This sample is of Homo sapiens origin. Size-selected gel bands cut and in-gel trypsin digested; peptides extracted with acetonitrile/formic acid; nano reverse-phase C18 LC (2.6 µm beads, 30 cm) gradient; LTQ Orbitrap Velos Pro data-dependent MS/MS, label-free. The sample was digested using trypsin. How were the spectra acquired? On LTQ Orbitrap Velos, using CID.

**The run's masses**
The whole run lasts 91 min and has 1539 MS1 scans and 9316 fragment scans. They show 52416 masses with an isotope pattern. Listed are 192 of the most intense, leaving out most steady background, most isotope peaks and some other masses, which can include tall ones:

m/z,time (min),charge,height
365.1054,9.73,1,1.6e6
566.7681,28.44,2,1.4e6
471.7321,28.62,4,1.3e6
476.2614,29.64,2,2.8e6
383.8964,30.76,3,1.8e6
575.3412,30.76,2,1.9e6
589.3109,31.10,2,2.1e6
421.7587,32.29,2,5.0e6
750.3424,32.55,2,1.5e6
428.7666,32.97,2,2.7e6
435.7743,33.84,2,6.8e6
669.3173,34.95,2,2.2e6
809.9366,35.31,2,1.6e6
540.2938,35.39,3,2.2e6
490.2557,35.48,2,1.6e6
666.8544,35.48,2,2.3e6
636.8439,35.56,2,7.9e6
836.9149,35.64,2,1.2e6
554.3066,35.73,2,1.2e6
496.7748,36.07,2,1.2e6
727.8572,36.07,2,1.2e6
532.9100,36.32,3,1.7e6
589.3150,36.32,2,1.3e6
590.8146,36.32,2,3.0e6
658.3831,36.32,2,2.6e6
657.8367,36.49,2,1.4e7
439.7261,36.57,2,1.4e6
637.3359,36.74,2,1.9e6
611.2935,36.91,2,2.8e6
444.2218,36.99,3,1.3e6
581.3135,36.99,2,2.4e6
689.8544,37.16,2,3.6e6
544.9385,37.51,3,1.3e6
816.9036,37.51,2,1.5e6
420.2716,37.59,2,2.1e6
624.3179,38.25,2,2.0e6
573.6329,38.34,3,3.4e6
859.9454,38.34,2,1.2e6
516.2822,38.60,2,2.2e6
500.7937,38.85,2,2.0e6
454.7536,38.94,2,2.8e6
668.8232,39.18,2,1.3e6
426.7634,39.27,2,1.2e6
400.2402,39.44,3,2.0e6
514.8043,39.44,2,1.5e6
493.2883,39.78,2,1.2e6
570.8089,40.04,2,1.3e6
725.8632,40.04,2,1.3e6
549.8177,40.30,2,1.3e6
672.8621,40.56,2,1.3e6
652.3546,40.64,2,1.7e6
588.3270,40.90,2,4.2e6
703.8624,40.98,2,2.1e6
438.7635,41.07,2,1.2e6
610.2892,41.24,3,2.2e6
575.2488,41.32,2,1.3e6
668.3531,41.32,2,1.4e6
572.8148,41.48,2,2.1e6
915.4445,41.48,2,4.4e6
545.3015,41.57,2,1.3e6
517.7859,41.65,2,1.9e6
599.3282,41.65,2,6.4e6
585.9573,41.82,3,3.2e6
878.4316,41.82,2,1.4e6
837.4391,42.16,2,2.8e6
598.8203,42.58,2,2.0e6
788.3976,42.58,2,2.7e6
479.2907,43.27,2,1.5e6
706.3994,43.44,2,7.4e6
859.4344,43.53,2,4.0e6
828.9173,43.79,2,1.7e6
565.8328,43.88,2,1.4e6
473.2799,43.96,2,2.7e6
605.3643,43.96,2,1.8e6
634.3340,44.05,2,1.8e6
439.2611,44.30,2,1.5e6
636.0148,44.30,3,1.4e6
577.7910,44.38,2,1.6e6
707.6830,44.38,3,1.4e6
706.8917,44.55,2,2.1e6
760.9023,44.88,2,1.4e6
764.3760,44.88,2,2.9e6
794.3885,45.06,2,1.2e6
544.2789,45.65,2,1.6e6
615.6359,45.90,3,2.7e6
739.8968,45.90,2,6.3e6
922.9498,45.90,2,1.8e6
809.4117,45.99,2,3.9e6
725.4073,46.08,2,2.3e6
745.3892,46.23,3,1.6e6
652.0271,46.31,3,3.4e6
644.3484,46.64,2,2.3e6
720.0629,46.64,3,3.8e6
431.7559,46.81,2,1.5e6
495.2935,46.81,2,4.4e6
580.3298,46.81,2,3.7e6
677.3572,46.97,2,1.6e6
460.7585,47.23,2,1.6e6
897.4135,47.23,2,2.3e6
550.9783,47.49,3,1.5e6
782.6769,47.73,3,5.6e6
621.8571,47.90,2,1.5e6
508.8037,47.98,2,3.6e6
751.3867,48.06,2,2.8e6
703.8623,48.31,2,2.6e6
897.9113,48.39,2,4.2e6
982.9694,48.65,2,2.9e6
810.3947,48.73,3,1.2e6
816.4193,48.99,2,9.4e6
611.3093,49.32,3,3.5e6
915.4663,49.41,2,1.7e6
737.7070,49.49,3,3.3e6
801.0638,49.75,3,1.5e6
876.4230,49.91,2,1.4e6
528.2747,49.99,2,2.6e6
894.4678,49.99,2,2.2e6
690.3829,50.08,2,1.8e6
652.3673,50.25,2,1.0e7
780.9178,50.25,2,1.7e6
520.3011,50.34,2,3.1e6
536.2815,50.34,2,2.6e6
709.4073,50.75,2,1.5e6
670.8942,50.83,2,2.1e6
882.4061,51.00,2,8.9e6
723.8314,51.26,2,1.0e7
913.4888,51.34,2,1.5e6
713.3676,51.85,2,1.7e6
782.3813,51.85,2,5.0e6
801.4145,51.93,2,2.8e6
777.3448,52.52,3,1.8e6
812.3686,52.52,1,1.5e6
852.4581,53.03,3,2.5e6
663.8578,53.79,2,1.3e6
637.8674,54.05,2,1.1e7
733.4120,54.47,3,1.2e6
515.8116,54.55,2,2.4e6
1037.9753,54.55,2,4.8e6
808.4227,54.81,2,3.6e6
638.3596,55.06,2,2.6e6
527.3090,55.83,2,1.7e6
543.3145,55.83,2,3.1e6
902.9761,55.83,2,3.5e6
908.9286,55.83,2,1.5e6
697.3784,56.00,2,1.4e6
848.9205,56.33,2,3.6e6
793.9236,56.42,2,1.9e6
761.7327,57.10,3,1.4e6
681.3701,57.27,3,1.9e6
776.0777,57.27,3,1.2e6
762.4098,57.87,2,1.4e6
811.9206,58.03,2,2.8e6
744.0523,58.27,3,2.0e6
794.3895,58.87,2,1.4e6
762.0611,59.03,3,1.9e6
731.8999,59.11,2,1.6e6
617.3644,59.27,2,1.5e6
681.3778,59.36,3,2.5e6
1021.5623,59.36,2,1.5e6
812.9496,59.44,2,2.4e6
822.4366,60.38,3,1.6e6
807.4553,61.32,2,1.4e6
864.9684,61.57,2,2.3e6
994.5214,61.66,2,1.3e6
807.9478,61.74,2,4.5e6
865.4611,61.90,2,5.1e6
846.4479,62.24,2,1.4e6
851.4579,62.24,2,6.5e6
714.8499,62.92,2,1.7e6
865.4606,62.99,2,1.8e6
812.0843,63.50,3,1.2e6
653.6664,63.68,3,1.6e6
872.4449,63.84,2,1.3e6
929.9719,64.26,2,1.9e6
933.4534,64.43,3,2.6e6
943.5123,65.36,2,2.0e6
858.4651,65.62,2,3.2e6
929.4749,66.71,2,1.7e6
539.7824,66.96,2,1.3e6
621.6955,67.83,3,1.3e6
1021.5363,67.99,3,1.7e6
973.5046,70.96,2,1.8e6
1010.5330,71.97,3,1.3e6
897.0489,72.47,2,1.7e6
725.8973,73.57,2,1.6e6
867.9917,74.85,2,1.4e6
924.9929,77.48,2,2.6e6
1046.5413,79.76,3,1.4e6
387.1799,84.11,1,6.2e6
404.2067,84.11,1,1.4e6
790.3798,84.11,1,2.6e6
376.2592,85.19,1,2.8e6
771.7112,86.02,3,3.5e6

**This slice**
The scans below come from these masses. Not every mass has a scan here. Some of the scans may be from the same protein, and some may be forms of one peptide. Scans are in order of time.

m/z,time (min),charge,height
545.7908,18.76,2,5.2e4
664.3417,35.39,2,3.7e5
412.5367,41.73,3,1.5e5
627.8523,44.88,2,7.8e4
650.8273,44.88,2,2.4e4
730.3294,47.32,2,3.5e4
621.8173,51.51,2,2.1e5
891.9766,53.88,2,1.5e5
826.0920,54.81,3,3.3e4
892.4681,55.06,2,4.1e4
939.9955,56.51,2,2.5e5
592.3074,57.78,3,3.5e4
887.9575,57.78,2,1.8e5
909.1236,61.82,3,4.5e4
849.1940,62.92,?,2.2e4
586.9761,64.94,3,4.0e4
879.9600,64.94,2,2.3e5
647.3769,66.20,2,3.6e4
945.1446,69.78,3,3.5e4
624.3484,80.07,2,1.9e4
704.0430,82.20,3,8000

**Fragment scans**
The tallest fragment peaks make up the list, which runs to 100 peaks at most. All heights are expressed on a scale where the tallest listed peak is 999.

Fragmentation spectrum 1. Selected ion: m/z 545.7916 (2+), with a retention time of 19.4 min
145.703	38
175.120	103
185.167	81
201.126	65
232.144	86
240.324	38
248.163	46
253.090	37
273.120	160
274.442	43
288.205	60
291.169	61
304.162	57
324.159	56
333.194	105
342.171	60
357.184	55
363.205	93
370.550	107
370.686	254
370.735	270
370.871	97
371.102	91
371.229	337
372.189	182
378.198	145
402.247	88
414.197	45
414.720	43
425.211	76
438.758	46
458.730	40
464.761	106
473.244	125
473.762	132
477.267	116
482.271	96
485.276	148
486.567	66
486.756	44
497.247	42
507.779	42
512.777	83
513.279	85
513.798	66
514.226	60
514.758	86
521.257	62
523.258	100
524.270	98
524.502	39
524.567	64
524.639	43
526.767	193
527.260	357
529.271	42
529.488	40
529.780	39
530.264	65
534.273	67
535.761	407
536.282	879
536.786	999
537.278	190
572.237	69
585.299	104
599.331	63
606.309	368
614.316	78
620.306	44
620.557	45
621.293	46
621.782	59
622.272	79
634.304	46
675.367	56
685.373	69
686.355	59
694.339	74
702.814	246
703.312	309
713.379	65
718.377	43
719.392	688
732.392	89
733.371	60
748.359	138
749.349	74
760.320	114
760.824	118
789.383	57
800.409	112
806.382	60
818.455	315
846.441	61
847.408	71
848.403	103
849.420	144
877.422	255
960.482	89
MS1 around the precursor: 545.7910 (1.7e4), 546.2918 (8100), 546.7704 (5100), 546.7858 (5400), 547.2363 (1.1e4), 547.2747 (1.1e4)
Best candidate: SGQVLEVSGSK, confident
Protein: V-type proton ATPase subunit B, brain isoform (ATP6V1B2, P21281)
Peak identities: 536.786: precursor-H2O++ | 719.392: y7 | 606.309: y6 | 818.455: y8 | 537.278: precursor-NH3++ | 372.189: b4 | 273.120: b3 | 485.276: b5 | 378.198: y4 | 473.762: y9++ | 477.267: y5 | 800.409: b8 | 464.761: y9-H2O++ | 614.316: b6 | 713.379: b7 | 291.169: y3

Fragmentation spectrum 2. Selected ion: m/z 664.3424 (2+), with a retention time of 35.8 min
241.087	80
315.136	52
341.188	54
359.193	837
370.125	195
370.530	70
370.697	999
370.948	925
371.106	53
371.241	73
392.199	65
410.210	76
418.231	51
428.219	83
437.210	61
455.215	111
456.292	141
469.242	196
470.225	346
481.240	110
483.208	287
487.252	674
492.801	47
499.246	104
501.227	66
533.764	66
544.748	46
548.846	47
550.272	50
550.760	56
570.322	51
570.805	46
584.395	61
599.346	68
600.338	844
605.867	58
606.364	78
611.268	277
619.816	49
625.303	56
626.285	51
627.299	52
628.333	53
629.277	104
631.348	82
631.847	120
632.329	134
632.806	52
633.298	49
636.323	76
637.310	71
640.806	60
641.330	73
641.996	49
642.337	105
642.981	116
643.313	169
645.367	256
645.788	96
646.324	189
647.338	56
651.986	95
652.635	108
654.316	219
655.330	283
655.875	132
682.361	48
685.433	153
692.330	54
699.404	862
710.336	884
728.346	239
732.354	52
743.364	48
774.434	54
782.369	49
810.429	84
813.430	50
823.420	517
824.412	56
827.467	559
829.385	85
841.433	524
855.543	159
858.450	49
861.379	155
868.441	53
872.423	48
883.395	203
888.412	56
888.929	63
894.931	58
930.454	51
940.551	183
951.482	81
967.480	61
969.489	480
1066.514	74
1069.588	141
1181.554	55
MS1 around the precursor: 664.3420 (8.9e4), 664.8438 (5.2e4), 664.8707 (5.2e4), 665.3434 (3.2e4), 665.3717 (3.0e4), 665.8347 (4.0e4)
Best candidate: EEELQVIQPDK, confident
Protein: Tyrosine-protein phosphatase non-receptor type substrate 1 (SIRPA, P78324) (or a close relative)
Peak identities: 710.336: b6-H2O | 699.404: y6 | 600.338: y5 | 359.193: y3 | 487.252: y4 | 827.467: y7 | 841.433: b7 | 823.420: b7-H2O | 969.489: b8 | 470.225: y4-NH3 | 483.208: b4-H2O | 655.330: precursor-H2O++ | 611.268: b5-H2O | 728.346: b6 | 469.242: y4-H2O | 370.125: b3-H2O | 940.551: y8 | 1069.588: y9 | 629.277: b5 | 810.429: y7-NH3 | 951.482: b8-H2O | 241.087: b2-H2O | 501.227: b4 | 824.412: b7-NH3 | 1181.554: b10 | 341.188: y3-H2O

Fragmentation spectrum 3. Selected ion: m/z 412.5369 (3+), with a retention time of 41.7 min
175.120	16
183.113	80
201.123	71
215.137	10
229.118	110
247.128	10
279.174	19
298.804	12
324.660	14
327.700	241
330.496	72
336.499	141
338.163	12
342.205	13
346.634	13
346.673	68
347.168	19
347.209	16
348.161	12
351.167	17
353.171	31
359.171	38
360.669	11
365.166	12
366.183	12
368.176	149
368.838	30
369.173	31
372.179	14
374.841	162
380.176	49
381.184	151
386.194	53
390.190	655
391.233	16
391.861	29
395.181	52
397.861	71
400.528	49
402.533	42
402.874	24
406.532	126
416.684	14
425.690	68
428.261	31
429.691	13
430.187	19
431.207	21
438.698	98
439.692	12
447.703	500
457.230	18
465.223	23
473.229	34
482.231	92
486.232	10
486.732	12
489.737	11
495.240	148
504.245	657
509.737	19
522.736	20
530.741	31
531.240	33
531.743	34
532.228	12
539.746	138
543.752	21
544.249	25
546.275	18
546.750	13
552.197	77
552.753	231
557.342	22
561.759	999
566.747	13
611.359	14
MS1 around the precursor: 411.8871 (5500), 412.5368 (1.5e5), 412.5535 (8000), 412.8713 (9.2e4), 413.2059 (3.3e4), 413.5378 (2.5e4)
Best candidate: unknown

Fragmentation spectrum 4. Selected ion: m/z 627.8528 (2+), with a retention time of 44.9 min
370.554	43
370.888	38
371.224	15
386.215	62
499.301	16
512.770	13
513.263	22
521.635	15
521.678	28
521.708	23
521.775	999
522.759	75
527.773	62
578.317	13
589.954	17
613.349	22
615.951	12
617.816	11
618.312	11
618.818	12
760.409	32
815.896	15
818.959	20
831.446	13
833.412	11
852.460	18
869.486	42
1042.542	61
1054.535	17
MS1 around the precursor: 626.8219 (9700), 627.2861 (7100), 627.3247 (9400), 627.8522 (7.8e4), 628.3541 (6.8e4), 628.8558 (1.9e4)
Best candidate: VLPNAFNIPNR, confident
Protein: DmX-like protein 2 (DMXL2, Q8TDJ6)
Peak identities: 521.775: y9++ | 386.215: y3 | 1042.542: y9 | 869.486: b8 | 760.409: y6 | 513.263: y9-NH3++ | 852.460: b8-NH3 | 499.301: y4 | 831.446: y7 | 578.317: y10++

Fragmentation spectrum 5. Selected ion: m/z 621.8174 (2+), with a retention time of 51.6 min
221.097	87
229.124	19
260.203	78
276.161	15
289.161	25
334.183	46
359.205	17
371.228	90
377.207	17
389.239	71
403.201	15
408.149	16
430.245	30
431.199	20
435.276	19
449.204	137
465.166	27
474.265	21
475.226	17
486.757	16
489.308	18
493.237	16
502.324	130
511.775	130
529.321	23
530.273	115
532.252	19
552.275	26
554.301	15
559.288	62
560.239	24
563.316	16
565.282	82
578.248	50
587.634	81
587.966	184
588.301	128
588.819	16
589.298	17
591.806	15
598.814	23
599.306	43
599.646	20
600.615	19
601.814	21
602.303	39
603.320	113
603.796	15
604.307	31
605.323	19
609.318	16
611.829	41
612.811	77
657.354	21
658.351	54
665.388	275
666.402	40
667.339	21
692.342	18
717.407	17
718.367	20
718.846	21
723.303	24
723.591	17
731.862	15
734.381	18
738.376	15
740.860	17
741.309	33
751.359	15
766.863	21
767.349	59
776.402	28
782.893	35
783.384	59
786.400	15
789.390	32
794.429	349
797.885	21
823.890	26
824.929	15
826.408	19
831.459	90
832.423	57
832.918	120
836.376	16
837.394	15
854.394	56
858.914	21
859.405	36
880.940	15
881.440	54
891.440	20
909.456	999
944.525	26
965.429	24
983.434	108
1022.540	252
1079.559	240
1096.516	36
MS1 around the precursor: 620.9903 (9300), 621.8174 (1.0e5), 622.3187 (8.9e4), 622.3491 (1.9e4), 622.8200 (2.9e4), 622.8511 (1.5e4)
Best candidate: YGIDEYLELK, confident
Protein: Succinate-semialdehyde dehydrogenase, mitochondrial (ALDH5A1, P51649)
Peak identities: 909.456: y7 | 794.429: y6 | 665.388: y5 | 1022.540: y8 | 1079.559: y9 | 449.204: b4 | 511.775: y8++ | 502.324: y4 | 983.434: b8 | 371.228: y3-H2O | 612.811: precursor-H2O++ | 389.239: y3 | 854.394: b7 | 578.248: b5 | 1096.516: b9 | 741.309: b6 | 560.239: b5-H2O | 723.303: b6-H2O | 965.429: b8-H2O | 891.440: y7-H2O | 836.376: b7-H2O

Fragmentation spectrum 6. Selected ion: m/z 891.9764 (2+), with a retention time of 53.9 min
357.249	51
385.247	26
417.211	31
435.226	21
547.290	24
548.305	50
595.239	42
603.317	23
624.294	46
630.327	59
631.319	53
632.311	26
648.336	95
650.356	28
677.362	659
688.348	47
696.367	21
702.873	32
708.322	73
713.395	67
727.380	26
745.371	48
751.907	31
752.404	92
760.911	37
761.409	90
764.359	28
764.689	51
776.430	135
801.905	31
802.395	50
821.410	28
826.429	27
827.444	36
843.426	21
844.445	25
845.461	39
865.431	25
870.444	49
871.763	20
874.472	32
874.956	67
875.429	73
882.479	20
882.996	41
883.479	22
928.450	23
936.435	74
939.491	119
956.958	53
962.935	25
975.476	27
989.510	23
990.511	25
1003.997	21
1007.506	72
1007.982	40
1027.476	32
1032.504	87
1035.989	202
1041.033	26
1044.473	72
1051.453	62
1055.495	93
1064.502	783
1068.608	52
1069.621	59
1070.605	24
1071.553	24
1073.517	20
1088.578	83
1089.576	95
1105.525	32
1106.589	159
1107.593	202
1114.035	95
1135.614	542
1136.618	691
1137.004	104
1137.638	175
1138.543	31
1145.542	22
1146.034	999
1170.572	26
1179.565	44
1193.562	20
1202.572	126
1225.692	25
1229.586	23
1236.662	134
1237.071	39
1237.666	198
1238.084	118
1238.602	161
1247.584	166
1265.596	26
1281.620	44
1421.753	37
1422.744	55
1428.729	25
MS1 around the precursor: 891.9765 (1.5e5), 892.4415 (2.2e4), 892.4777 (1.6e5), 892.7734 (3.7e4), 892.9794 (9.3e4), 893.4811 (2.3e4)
Best candidate: YVVGQTPVYVPYEIR, confident
Protein: Neurofascin (NFASC, O94856)
Peak identities: 1136.618: y9 13C | 677.362: y5 | 1135.614: y9 | 1107.593: b10 13C | 1237.666: y10 13C | 1106.589: b10 | 776.430: y6 | 1236.662: y10 | 939.491: y7 | 1089.576: b10-H2O 13C | 648.336: b6 | 752.404: y13-NH3++ | 1088.578: b10-H2O | 630.327: b6-H2O | 1422.744: y12 13C | 760.911: y13++ | 1421.753: y12 | 751.907: y13-H2O++ | 727.380: b7-H2O | 990.511: b9-H2O 13C | 547.290: b5 | 989.510: b9-H2O

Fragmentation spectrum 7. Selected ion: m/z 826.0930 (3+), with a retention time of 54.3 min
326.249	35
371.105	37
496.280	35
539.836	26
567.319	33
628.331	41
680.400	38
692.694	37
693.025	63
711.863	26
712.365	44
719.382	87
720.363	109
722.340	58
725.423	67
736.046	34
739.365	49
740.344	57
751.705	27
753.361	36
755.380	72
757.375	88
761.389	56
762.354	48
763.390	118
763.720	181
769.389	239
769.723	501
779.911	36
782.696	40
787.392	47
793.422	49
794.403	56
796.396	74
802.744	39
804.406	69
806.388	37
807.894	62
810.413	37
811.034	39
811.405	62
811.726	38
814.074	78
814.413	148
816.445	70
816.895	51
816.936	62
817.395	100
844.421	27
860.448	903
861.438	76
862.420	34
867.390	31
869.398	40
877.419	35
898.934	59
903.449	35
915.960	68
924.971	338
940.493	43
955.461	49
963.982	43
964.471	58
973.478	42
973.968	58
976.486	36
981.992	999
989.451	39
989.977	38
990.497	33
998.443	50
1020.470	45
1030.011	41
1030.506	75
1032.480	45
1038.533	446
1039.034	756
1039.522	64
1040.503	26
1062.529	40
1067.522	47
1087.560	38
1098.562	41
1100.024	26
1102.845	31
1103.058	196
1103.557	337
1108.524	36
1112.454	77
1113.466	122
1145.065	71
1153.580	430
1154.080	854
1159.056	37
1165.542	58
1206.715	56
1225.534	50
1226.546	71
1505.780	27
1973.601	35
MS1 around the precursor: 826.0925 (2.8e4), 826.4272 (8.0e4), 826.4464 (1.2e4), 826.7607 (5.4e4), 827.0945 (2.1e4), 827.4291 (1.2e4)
Best candidate: AVTELNEPLSNEDRN[Deamidated]LLSVAYK, possible; or AVTELNEPLSN[Deamidated]EDRNLLSVAYK, possible
Same sequence; the site is what is uncertain.
Protein: 14-3-3 protein eta (YWHAH, Q04917)
Peak identities under the best match: 981.992: y17++ | 860.448: y15++ | 1154.080: y20++ 13C | 1039.034: y18++ 13C | 769.723: y20+++ 13C | 1038.533: y18++ | 1153.580: y20++ | 924.971: y16++ | 1103.557: y19++ 13C | 769.389: y20+++ | 1103.058: y19++ | 757.375: b7 | 1030.506: y18-NH3++ 13C | 755.380: y13++ | 1145.065: y20-NH3++ | 915.960: y16-H2O++ | 1039.522: b19-H2O++ | 898.934: b16++ | 740.344: b7-NH3 | 739.365: b7-H2O | 712.365: y12++ 13C | 973.478: y17-NH3++ | 1030.011: y18-NH3++ | 628.331: b6 | 989.977: b18-H2O++ | 680.400: y6 | 496.280: b5-H2O | 567.319: y5 | 711.863: y12++

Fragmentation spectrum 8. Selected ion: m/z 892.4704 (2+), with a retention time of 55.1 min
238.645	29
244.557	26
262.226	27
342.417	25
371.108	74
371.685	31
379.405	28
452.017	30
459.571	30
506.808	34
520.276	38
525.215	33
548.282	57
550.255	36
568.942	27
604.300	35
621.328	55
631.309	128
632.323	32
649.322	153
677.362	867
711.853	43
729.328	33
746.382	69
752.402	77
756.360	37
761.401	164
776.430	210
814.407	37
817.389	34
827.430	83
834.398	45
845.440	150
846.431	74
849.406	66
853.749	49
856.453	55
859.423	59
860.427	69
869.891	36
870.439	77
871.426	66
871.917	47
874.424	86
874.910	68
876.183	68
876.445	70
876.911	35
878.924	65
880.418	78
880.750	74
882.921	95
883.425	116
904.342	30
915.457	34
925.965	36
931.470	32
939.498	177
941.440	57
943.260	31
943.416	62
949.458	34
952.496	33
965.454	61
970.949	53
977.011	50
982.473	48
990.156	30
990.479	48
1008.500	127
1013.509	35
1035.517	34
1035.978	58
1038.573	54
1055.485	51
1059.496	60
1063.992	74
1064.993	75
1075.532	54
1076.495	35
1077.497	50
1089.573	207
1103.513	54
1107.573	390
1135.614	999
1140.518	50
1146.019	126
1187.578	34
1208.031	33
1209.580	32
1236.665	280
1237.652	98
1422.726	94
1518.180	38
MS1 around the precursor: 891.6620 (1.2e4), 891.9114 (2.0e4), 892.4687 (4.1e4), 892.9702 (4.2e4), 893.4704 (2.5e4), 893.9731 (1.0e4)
Relative to scan 6, this peptide measures about 0.99 Da heavier. Shared peaks include scan 6's y5, y6, y7, y9 and y10. Shifted by that mass, divided by the ion's charge: scan 6's b6 to 649.322, b10 to 1107.573, y12 to 1422.726, y13++ to 761.401.
Best candidate: YVVGQ[Deamidated]TPVYVPYEIR, probable
Protein: Neurofascin (NFASC, O94856)
Peak identities: 1135.614: y9 | 677.362: y5 | 1107.573: b10 | 1236.665: y10 | 776.430: y6 | 1089.573: b10-H2O | 939.498: y7 | 761.401: y13++ | 649.322: b6 | 845.440: b8 | 631.309: b6-H2O | 1008.500: b9 | 1422.726: y12 | 827.430: b8-H2O | 752.402: y13-H2O++ | 746.382: b7 | 621.328: a6 | 1038.573: y8

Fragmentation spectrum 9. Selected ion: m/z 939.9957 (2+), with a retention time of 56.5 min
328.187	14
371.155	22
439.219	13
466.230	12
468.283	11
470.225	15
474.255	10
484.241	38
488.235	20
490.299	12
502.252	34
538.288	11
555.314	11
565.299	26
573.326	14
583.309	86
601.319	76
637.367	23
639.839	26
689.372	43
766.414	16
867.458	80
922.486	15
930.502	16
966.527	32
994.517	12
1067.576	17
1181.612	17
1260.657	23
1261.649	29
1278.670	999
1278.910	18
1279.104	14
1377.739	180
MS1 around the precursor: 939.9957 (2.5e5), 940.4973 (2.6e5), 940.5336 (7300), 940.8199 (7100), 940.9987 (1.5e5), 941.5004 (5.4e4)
Best candidate: LDSSVVPNTVTEFTITR, confident
Protein: Tenascin-R (TNR, Q92752)
Peak identities: 1278.670: y11 | 1377.739: y12 | 583.309: b6-H2O | 867.458: y7 | 601.319: b6 | 689.372: y12++ | 484.241: b5-H2O | 502.252: b5 | 966.527: y8 | 1261.649: y11-NH3 | 639.839: y11++ | 1260.657: y11-H2O | 637.367: y5 | 1181.612: y10 | 1067.576: y9 | 766.414: y6 | 573.326: a6 | 490.299: y4 | 994.517: b10-H2O | 474.255: a5

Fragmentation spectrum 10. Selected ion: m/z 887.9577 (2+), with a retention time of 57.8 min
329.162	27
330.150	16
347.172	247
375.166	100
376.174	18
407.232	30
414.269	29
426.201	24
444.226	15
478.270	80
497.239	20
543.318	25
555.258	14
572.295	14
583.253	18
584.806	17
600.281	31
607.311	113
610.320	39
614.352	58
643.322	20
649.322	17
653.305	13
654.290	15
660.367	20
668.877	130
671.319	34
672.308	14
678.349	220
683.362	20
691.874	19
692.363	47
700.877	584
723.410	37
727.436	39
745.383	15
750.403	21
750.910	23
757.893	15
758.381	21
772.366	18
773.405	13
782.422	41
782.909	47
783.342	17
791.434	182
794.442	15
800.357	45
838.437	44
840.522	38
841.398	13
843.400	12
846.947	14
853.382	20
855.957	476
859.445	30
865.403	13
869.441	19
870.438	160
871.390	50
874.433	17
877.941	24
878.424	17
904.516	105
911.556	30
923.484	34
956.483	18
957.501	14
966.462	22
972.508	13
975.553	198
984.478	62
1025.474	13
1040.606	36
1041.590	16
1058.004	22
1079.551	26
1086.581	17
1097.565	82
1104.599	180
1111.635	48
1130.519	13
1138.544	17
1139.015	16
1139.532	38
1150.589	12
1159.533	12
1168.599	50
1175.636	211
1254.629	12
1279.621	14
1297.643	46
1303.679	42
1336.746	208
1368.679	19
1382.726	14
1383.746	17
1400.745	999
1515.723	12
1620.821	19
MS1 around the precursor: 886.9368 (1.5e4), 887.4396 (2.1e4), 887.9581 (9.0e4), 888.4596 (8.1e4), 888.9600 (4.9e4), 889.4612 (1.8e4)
Best candidate: GPGYPQAEALLAEAM[Oxidation]LK, confident
Protein: Endophilin-A1 (SH3GL2, Q99962)
Peak identities: 1400.745: y13 | 700.877: y13++ | 855.957: precursor-CH4SO++ | 347.172: a4 | 678.349: y6 | 1175.636: y11 | 1336.746: y13-CH4SO | 975.553: y9 | 791.434: y7 | 1104.599: y10 | 668.877: y13-CH4SO++ | 607.311: y5 | 904.516: y8 | 375.166: b4 | 1097.565: b11 | 478.270: y4 | 984.478: b10 | 614.352: y6-CH4SO | 871.390: b9 | 1168.599: b12 | 1111.635: y11-CH4SO | 692.363: y13-NH3++ | 1297.643: b13 | 800.357: b8 | 610.320: internal PQAEAL | 727.436: y7-CH4SO | 840.522: y8-CH4SO | 671.319: b7 | 600.281: b6 | 911.556: y9-CH4SO | 407.232: y3 | 859.445: y16++ | 414.269: y4-CH4SO | 1079.551: b11-H2O | 543.318: y5-CH4SO | 426.201: internal PQAE | 966.462: b10-H2O | 497.239: internal PQAEA | 853.382: b9-H2O | 643.322: a7 | 1620.821: y15 | 1368.679: b14 | 691.874: y13-H2O++ | 956.483: a10 | 583.253: b6-NH3 | 772.366: a8 | 1086.581: y10-H2O | 654.290: b7-NH3 | 1279.621: b13-H2O | 1382.726: y13-H2O | 653.305: b7-H2O | 773.405: y14-H2O++ | 1150.589: b12-H2O | 1515.723: b15 | 843.400: a9

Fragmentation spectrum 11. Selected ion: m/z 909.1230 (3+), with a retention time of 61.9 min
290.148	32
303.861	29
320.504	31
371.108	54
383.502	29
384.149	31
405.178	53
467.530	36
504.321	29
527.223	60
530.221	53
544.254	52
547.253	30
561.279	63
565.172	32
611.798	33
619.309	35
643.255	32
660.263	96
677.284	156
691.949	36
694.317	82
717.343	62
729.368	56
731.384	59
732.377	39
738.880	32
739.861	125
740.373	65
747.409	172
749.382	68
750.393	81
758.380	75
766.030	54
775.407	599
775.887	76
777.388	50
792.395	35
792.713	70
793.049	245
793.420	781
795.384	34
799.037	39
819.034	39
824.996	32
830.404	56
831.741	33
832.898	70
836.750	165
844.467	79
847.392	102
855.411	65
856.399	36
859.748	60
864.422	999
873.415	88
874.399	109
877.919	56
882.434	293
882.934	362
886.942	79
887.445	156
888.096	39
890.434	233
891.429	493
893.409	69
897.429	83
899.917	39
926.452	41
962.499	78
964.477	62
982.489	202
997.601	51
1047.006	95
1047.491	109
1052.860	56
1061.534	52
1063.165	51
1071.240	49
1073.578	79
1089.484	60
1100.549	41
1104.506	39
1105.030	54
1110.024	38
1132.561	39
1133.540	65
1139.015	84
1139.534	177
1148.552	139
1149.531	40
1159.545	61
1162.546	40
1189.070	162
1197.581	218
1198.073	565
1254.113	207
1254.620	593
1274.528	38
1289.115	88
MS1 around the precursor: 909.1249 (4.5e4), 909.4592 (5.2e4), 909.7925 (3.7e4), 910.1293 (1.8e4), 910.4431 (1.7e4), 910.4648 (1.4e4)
Best candidate: HVGDLGNVTADKDGVADVSIEDSVISL, probable
Protein: Superoxide dismutase [Cu-Zn] (SOD1, P00441)
Peak identities: 1254.620: b25++ 13C | 1198.073: b24++ 13C | 882.934: b18++ 13C | 882.434: b18++ | 1197.581: b24++ | 1254.113: b25++ | 982.489: b20++ | 1139.534: b23-NH3++ | 1189.070: b24-NH3++ | 739.861: b15++ | 1047.006: b21++ | 873.415: b18-H2O++ | 1289.115: b26-NH3++ | 1139.015: b23-H2O++ | 962.499: y9 | 832.898: b17++ | 561.279: b6-H2O | 964.477: b10 | 830.404: y25+++ | 1104.506: b22++ | 792.395: b8 | 290.148: b6++

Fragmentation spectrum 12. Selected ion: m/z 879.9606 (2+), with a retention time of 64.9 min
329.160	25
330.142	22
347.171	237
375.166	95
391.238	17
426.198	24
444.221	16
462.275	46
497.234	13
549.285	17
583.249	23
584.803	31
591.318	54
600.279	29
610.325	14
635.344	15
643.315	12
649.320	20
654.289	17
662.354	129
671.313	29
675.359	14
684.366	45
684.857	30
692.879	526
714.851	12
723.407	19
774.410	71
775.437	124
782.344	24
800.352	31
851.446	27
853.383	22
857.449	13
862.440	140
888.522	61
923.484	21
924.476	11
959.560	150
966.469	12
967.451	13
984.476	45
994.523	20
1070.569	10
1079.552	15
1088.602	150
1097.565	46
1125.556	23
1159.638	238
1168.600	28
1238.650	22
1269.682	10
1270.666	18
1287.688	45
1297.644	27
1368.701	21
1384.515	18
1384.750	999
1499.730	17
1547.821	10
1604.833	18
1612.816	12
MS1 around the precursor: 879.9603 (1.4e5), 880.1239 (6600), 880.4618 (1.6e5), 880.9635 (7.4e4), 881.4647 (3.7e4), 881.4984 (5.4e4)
Against scan 10, the neutral mass is about 15.99 Da lighter. Recurring here: that scan's b4, b6, b7, b8, b10, b11, b12 and b13. Shifted by that mass: scan 10's b15 to 1499.730, y3 to 391.238, y4 to 462.275, y5 to 591.318, y6 to 662.354.
Best candidate: GPGYPQAEALLAEAMLK, confident
Protein: Endophilin-A1 (SH3GL2, Q99962)
Peak identities: 1384.750: y13 | 692.879: y13++ | 1159.638: y11 | 347.171: a4 | 959.560: y9 | 1088.602: y10 | 662.354: y6 | 775.437: y7 | 375.166: b4 | 774.410: y14++ | 888.522: y8 | 591.318: y5 | 1097.565: b11 | 462.275: y4 | 984.476: b10 | 1287.688: y12 | 684.366: y13-NH3++ | 800.352: b8 | 600.279: b6 | 671.313: b7 | 1168.600: b12 | 1297.644: b13 | 851.446: y16++ | 782.344: b8-H2O | 426.198: internal PQAE | 583.249: b6-NH3 | 853.383: b9-H2O | 1604.833: y15 | 1270.666: y12-NH3 | 654.289: b7-NH3 | 1499.730: b15 | 391.238: y3 | 1079.552: b11-H2O | 635.344: y12-H2O++ | 967.451: b10-NH3 | 497.234: internal PQAEA | 643.315: a7 | 966.469: b10-H2O | 1612.816: b16 | 1547.821: y14 | 1269.682: y12-H2O

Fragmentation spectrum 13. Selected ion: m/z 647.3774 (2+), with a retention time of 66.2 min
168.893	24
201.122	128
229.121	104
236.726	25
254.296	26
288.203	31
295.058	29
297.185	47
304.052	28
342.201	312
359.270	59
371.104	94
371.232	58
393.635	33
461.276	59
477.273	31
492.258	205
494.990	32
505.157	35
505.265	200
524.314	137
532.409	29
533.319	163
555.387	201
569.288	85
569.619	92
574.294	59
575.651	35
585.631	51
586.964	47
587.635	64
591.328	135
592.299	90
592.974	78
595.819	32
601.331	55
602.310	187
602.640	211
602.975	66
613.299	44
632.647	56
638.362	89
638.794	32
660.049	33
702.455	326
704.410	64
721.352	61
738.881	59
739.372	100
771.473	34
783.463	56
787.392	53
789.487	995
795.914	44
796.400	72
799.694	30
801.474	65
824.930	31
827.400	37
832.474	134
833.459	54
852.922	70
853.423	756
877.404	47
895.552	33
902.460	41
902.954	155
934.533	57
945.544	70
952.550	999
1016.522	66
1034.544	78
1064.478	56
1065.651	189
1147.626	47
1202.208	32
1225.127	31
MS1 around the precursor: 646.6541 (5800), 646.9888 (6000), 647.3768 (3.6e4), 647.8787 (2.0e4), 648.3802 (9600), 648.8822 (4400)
Best candidate: DLLYSFPVVIK, confident
Protein: Malate dehydrogenase, cytoplasmic (MDH1, P40925)
Peak identities: 952.550: y8 | 789.487: y7 | 702.455: y6 | 342.201: b3 | 555.387: y5 | 505.265: b4 | 1065.651: y9 | 533.319: y9++ | 524.314: y9-H2O++ | 201.122: a2 | 229.121: b2 | 739.372: b6 | 592.299: b5 | 638.362: precursor-H2O++ | 1034.544: b9 | 721.352: b6-H2O | 359.270: y3 | 574.294: b5-H2O | 934.533: y8-H2O | 1147.626: b10 | 771.473: y7-H2O | 477.273: a4

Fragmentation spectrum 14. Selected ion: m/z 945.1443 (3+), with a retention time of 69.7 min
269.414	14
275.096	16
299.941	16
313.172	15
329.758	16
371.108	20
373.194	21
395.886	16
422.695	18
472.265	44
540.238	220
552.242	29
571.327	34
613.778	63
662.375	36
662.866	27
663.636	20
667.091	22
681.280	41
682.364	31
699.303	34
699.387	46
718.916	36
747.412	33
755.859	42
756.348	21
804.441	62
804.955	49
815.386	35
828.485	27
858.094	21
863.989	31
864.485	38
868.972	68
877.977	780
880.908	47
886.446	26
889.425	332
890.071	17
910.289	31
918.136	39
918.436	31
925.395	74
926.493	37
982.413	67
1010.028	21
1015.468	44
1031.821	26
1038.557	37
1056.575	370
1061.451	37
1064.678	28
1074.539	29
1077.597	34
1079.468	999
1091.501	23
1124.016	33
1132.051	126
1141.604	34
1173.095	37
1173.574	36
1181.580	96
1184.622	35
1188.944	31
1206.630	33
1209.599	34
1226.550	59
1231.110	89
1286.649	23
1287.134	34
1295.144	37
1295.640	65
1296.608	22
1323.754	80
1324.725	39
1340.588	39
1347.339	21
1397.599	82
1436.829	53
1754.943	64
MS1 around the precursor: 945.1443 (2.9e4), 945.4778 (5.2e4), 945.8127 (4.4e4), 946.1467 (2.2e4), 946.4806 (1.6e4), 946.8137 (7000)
Best candidate: IMQVVDEKLPGLLGNFPGPFEEEM[Oxidation]K, confident
Protein: Acid ceramidase (ASAH1, Q13510)
Peak identities: 1079.468: y9 | 877.977: b16++ | 1056.575: b9 | 889.425: y16++ | 540.238: y9++ | 1132.051: y20++ | 1181.580: y21++ | 1231.110: y22++ | 1397.599: y12 | 1323.754: b12 | 925.395: y7 | 868.972: b16-H2O++ | 982.413: y8 | 1295.640: y23++ 13C | 1754.943: b16 | 613.778: y10++ | 804.441: b15++ | 1226.550: y10 | 1436.829: b13 | 880.908: y16-NH3++ | 472.265: b4 | 1015.468: y9-CH4SO | 755.859: y13++ | 681.280: y5 | 1340.588: y11 | 1061.451: y9-H2O | 1295.144: y23++ | 1038.557: b9-H2O | 1173.095: y21-NH3++ | 926.493: b17++ | 662.375: b12++ | 718.916: b13++ | 815.386: b7 | 1141.604: b21++ | 571.327: b5 | 699.303: y12++ | 747.412: b14++ | 552.242: y4 | 1074.539: y19++ | 1286.649: y23-NH3++ | 373.194: b3 | 1010.028: y18++

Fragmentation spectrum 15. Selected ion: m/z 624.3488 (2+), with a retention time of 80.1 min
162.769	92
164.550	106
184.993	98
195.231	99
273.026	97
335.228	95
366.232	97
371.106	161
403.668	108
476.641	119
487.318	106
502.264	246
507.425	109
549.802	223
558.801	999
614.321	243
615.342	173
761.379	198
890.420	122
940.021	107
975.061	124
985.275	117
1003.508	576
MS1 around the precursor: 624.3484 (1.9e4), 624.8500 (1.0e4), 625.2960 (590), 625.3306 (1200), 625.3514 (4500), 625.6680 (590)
Best candidate: VDQGTLFELIL, likely
Protein: S-phase kinase-associated protein 1 (SKP1, P63208), if the peptide is right
Peak identities: 1003.508: b9 | 614.321: b6 | 761.379: b7 | 615.342: precursor-H2O++ | 890.420: b8 | 487.318: y4

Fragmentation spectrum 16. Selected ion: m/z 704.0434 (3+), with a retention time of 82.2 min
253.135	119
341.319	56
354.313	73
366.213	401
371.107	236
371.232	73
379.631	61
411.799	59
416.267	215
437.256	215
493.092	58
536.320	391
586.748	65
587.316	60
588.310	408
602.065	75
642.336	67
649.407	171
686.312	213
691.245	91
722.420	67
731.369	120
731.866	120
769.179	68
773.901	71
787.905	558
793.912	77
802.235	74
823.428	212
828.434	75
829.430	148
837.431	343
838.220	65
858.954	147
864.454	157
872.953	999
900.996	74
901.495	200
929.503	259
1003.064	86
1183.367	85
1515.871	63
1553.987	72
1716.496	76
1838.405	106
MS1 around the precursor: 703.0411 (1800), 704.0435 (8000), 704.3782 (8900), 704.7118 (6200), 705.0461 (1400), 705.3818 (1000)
Best candidate: GHSGFFPINYVEILVALPH, probable
Protein: Endophilin-A1 (SH3GL2, Q99962)
Peak identities: 872.953: b16++ | 787.905: b14++ | 366.213: y3 | 536.320: y5 | 837.431: b15++ | 929.503: b17++ | 437.256: y4 | 649.407: y6 | 864.454: b16-NH3++ | 731.866: b13++ 13C | 731.369: b13++ | 828.434: b15-H2O++ | 587.316: internal PINYV

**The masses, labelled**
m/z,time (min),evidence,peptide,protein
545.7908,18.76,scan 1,SGQVLEVSGSK,ATP6V1B2
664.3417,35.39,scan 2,EEELQVIQPDK,SIRPA (or a close relative)
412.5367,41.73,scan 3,no label,-
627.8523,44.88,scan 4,VLPNAFNIPNR,DMXL2
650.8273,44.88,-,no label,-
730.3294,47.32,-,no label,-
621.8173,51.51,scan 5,YGIDEYLELK,ALDH5A1
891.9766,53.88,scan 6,YVVGQTPVYVPYEIR,NFASC
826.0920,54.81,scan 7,AVTELNEPLSNEDRN[Deamidated]LLSVAYK (site uncertain),YWHAH
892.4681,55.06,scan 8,YVVGQ[Deamidated]TPVYVPYEIR,NFASC
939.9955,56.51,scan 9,LDSSVVPNTVTEFTITR,TNR
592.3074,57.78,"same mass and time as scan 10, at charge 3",GPGYPQAEALLAEAM[Oxidation]LK,SH3GL2
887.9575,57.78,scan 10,GPGYPQAEALLAEAM[Oxidation]LK,SH3GL2
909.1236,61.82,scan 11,HVGDLGNVTADKDGVADVSIEDSVISL,SOD1
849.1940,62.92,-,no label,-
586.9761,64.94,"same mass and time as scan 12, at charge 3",GPGYPQAEALLAEAMLK,SH3GL2
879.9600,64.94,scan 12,GPGYPQAEALLAEAMLK,SH3GL2
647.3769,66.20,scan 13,DLLYSFPVVIK,MDH1
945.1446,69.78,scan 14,IMQVVDEKLPGLLGNFPGPFEEEM[Oxidation]K,ASAH1
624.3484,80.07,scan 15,VDQGTLFELIL (uncertain),"SKP1, if the peptide is right"
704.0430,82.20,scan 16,GHSGFFPINYVEILVALPH,SH3GL2

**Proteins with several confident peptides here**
- Scans 10, 12 and 16: 2 peptides of Endophilin-A1 (SH3GL2, Q99962). These scans cover residues 83-99 and 334-352 of its 352 residues.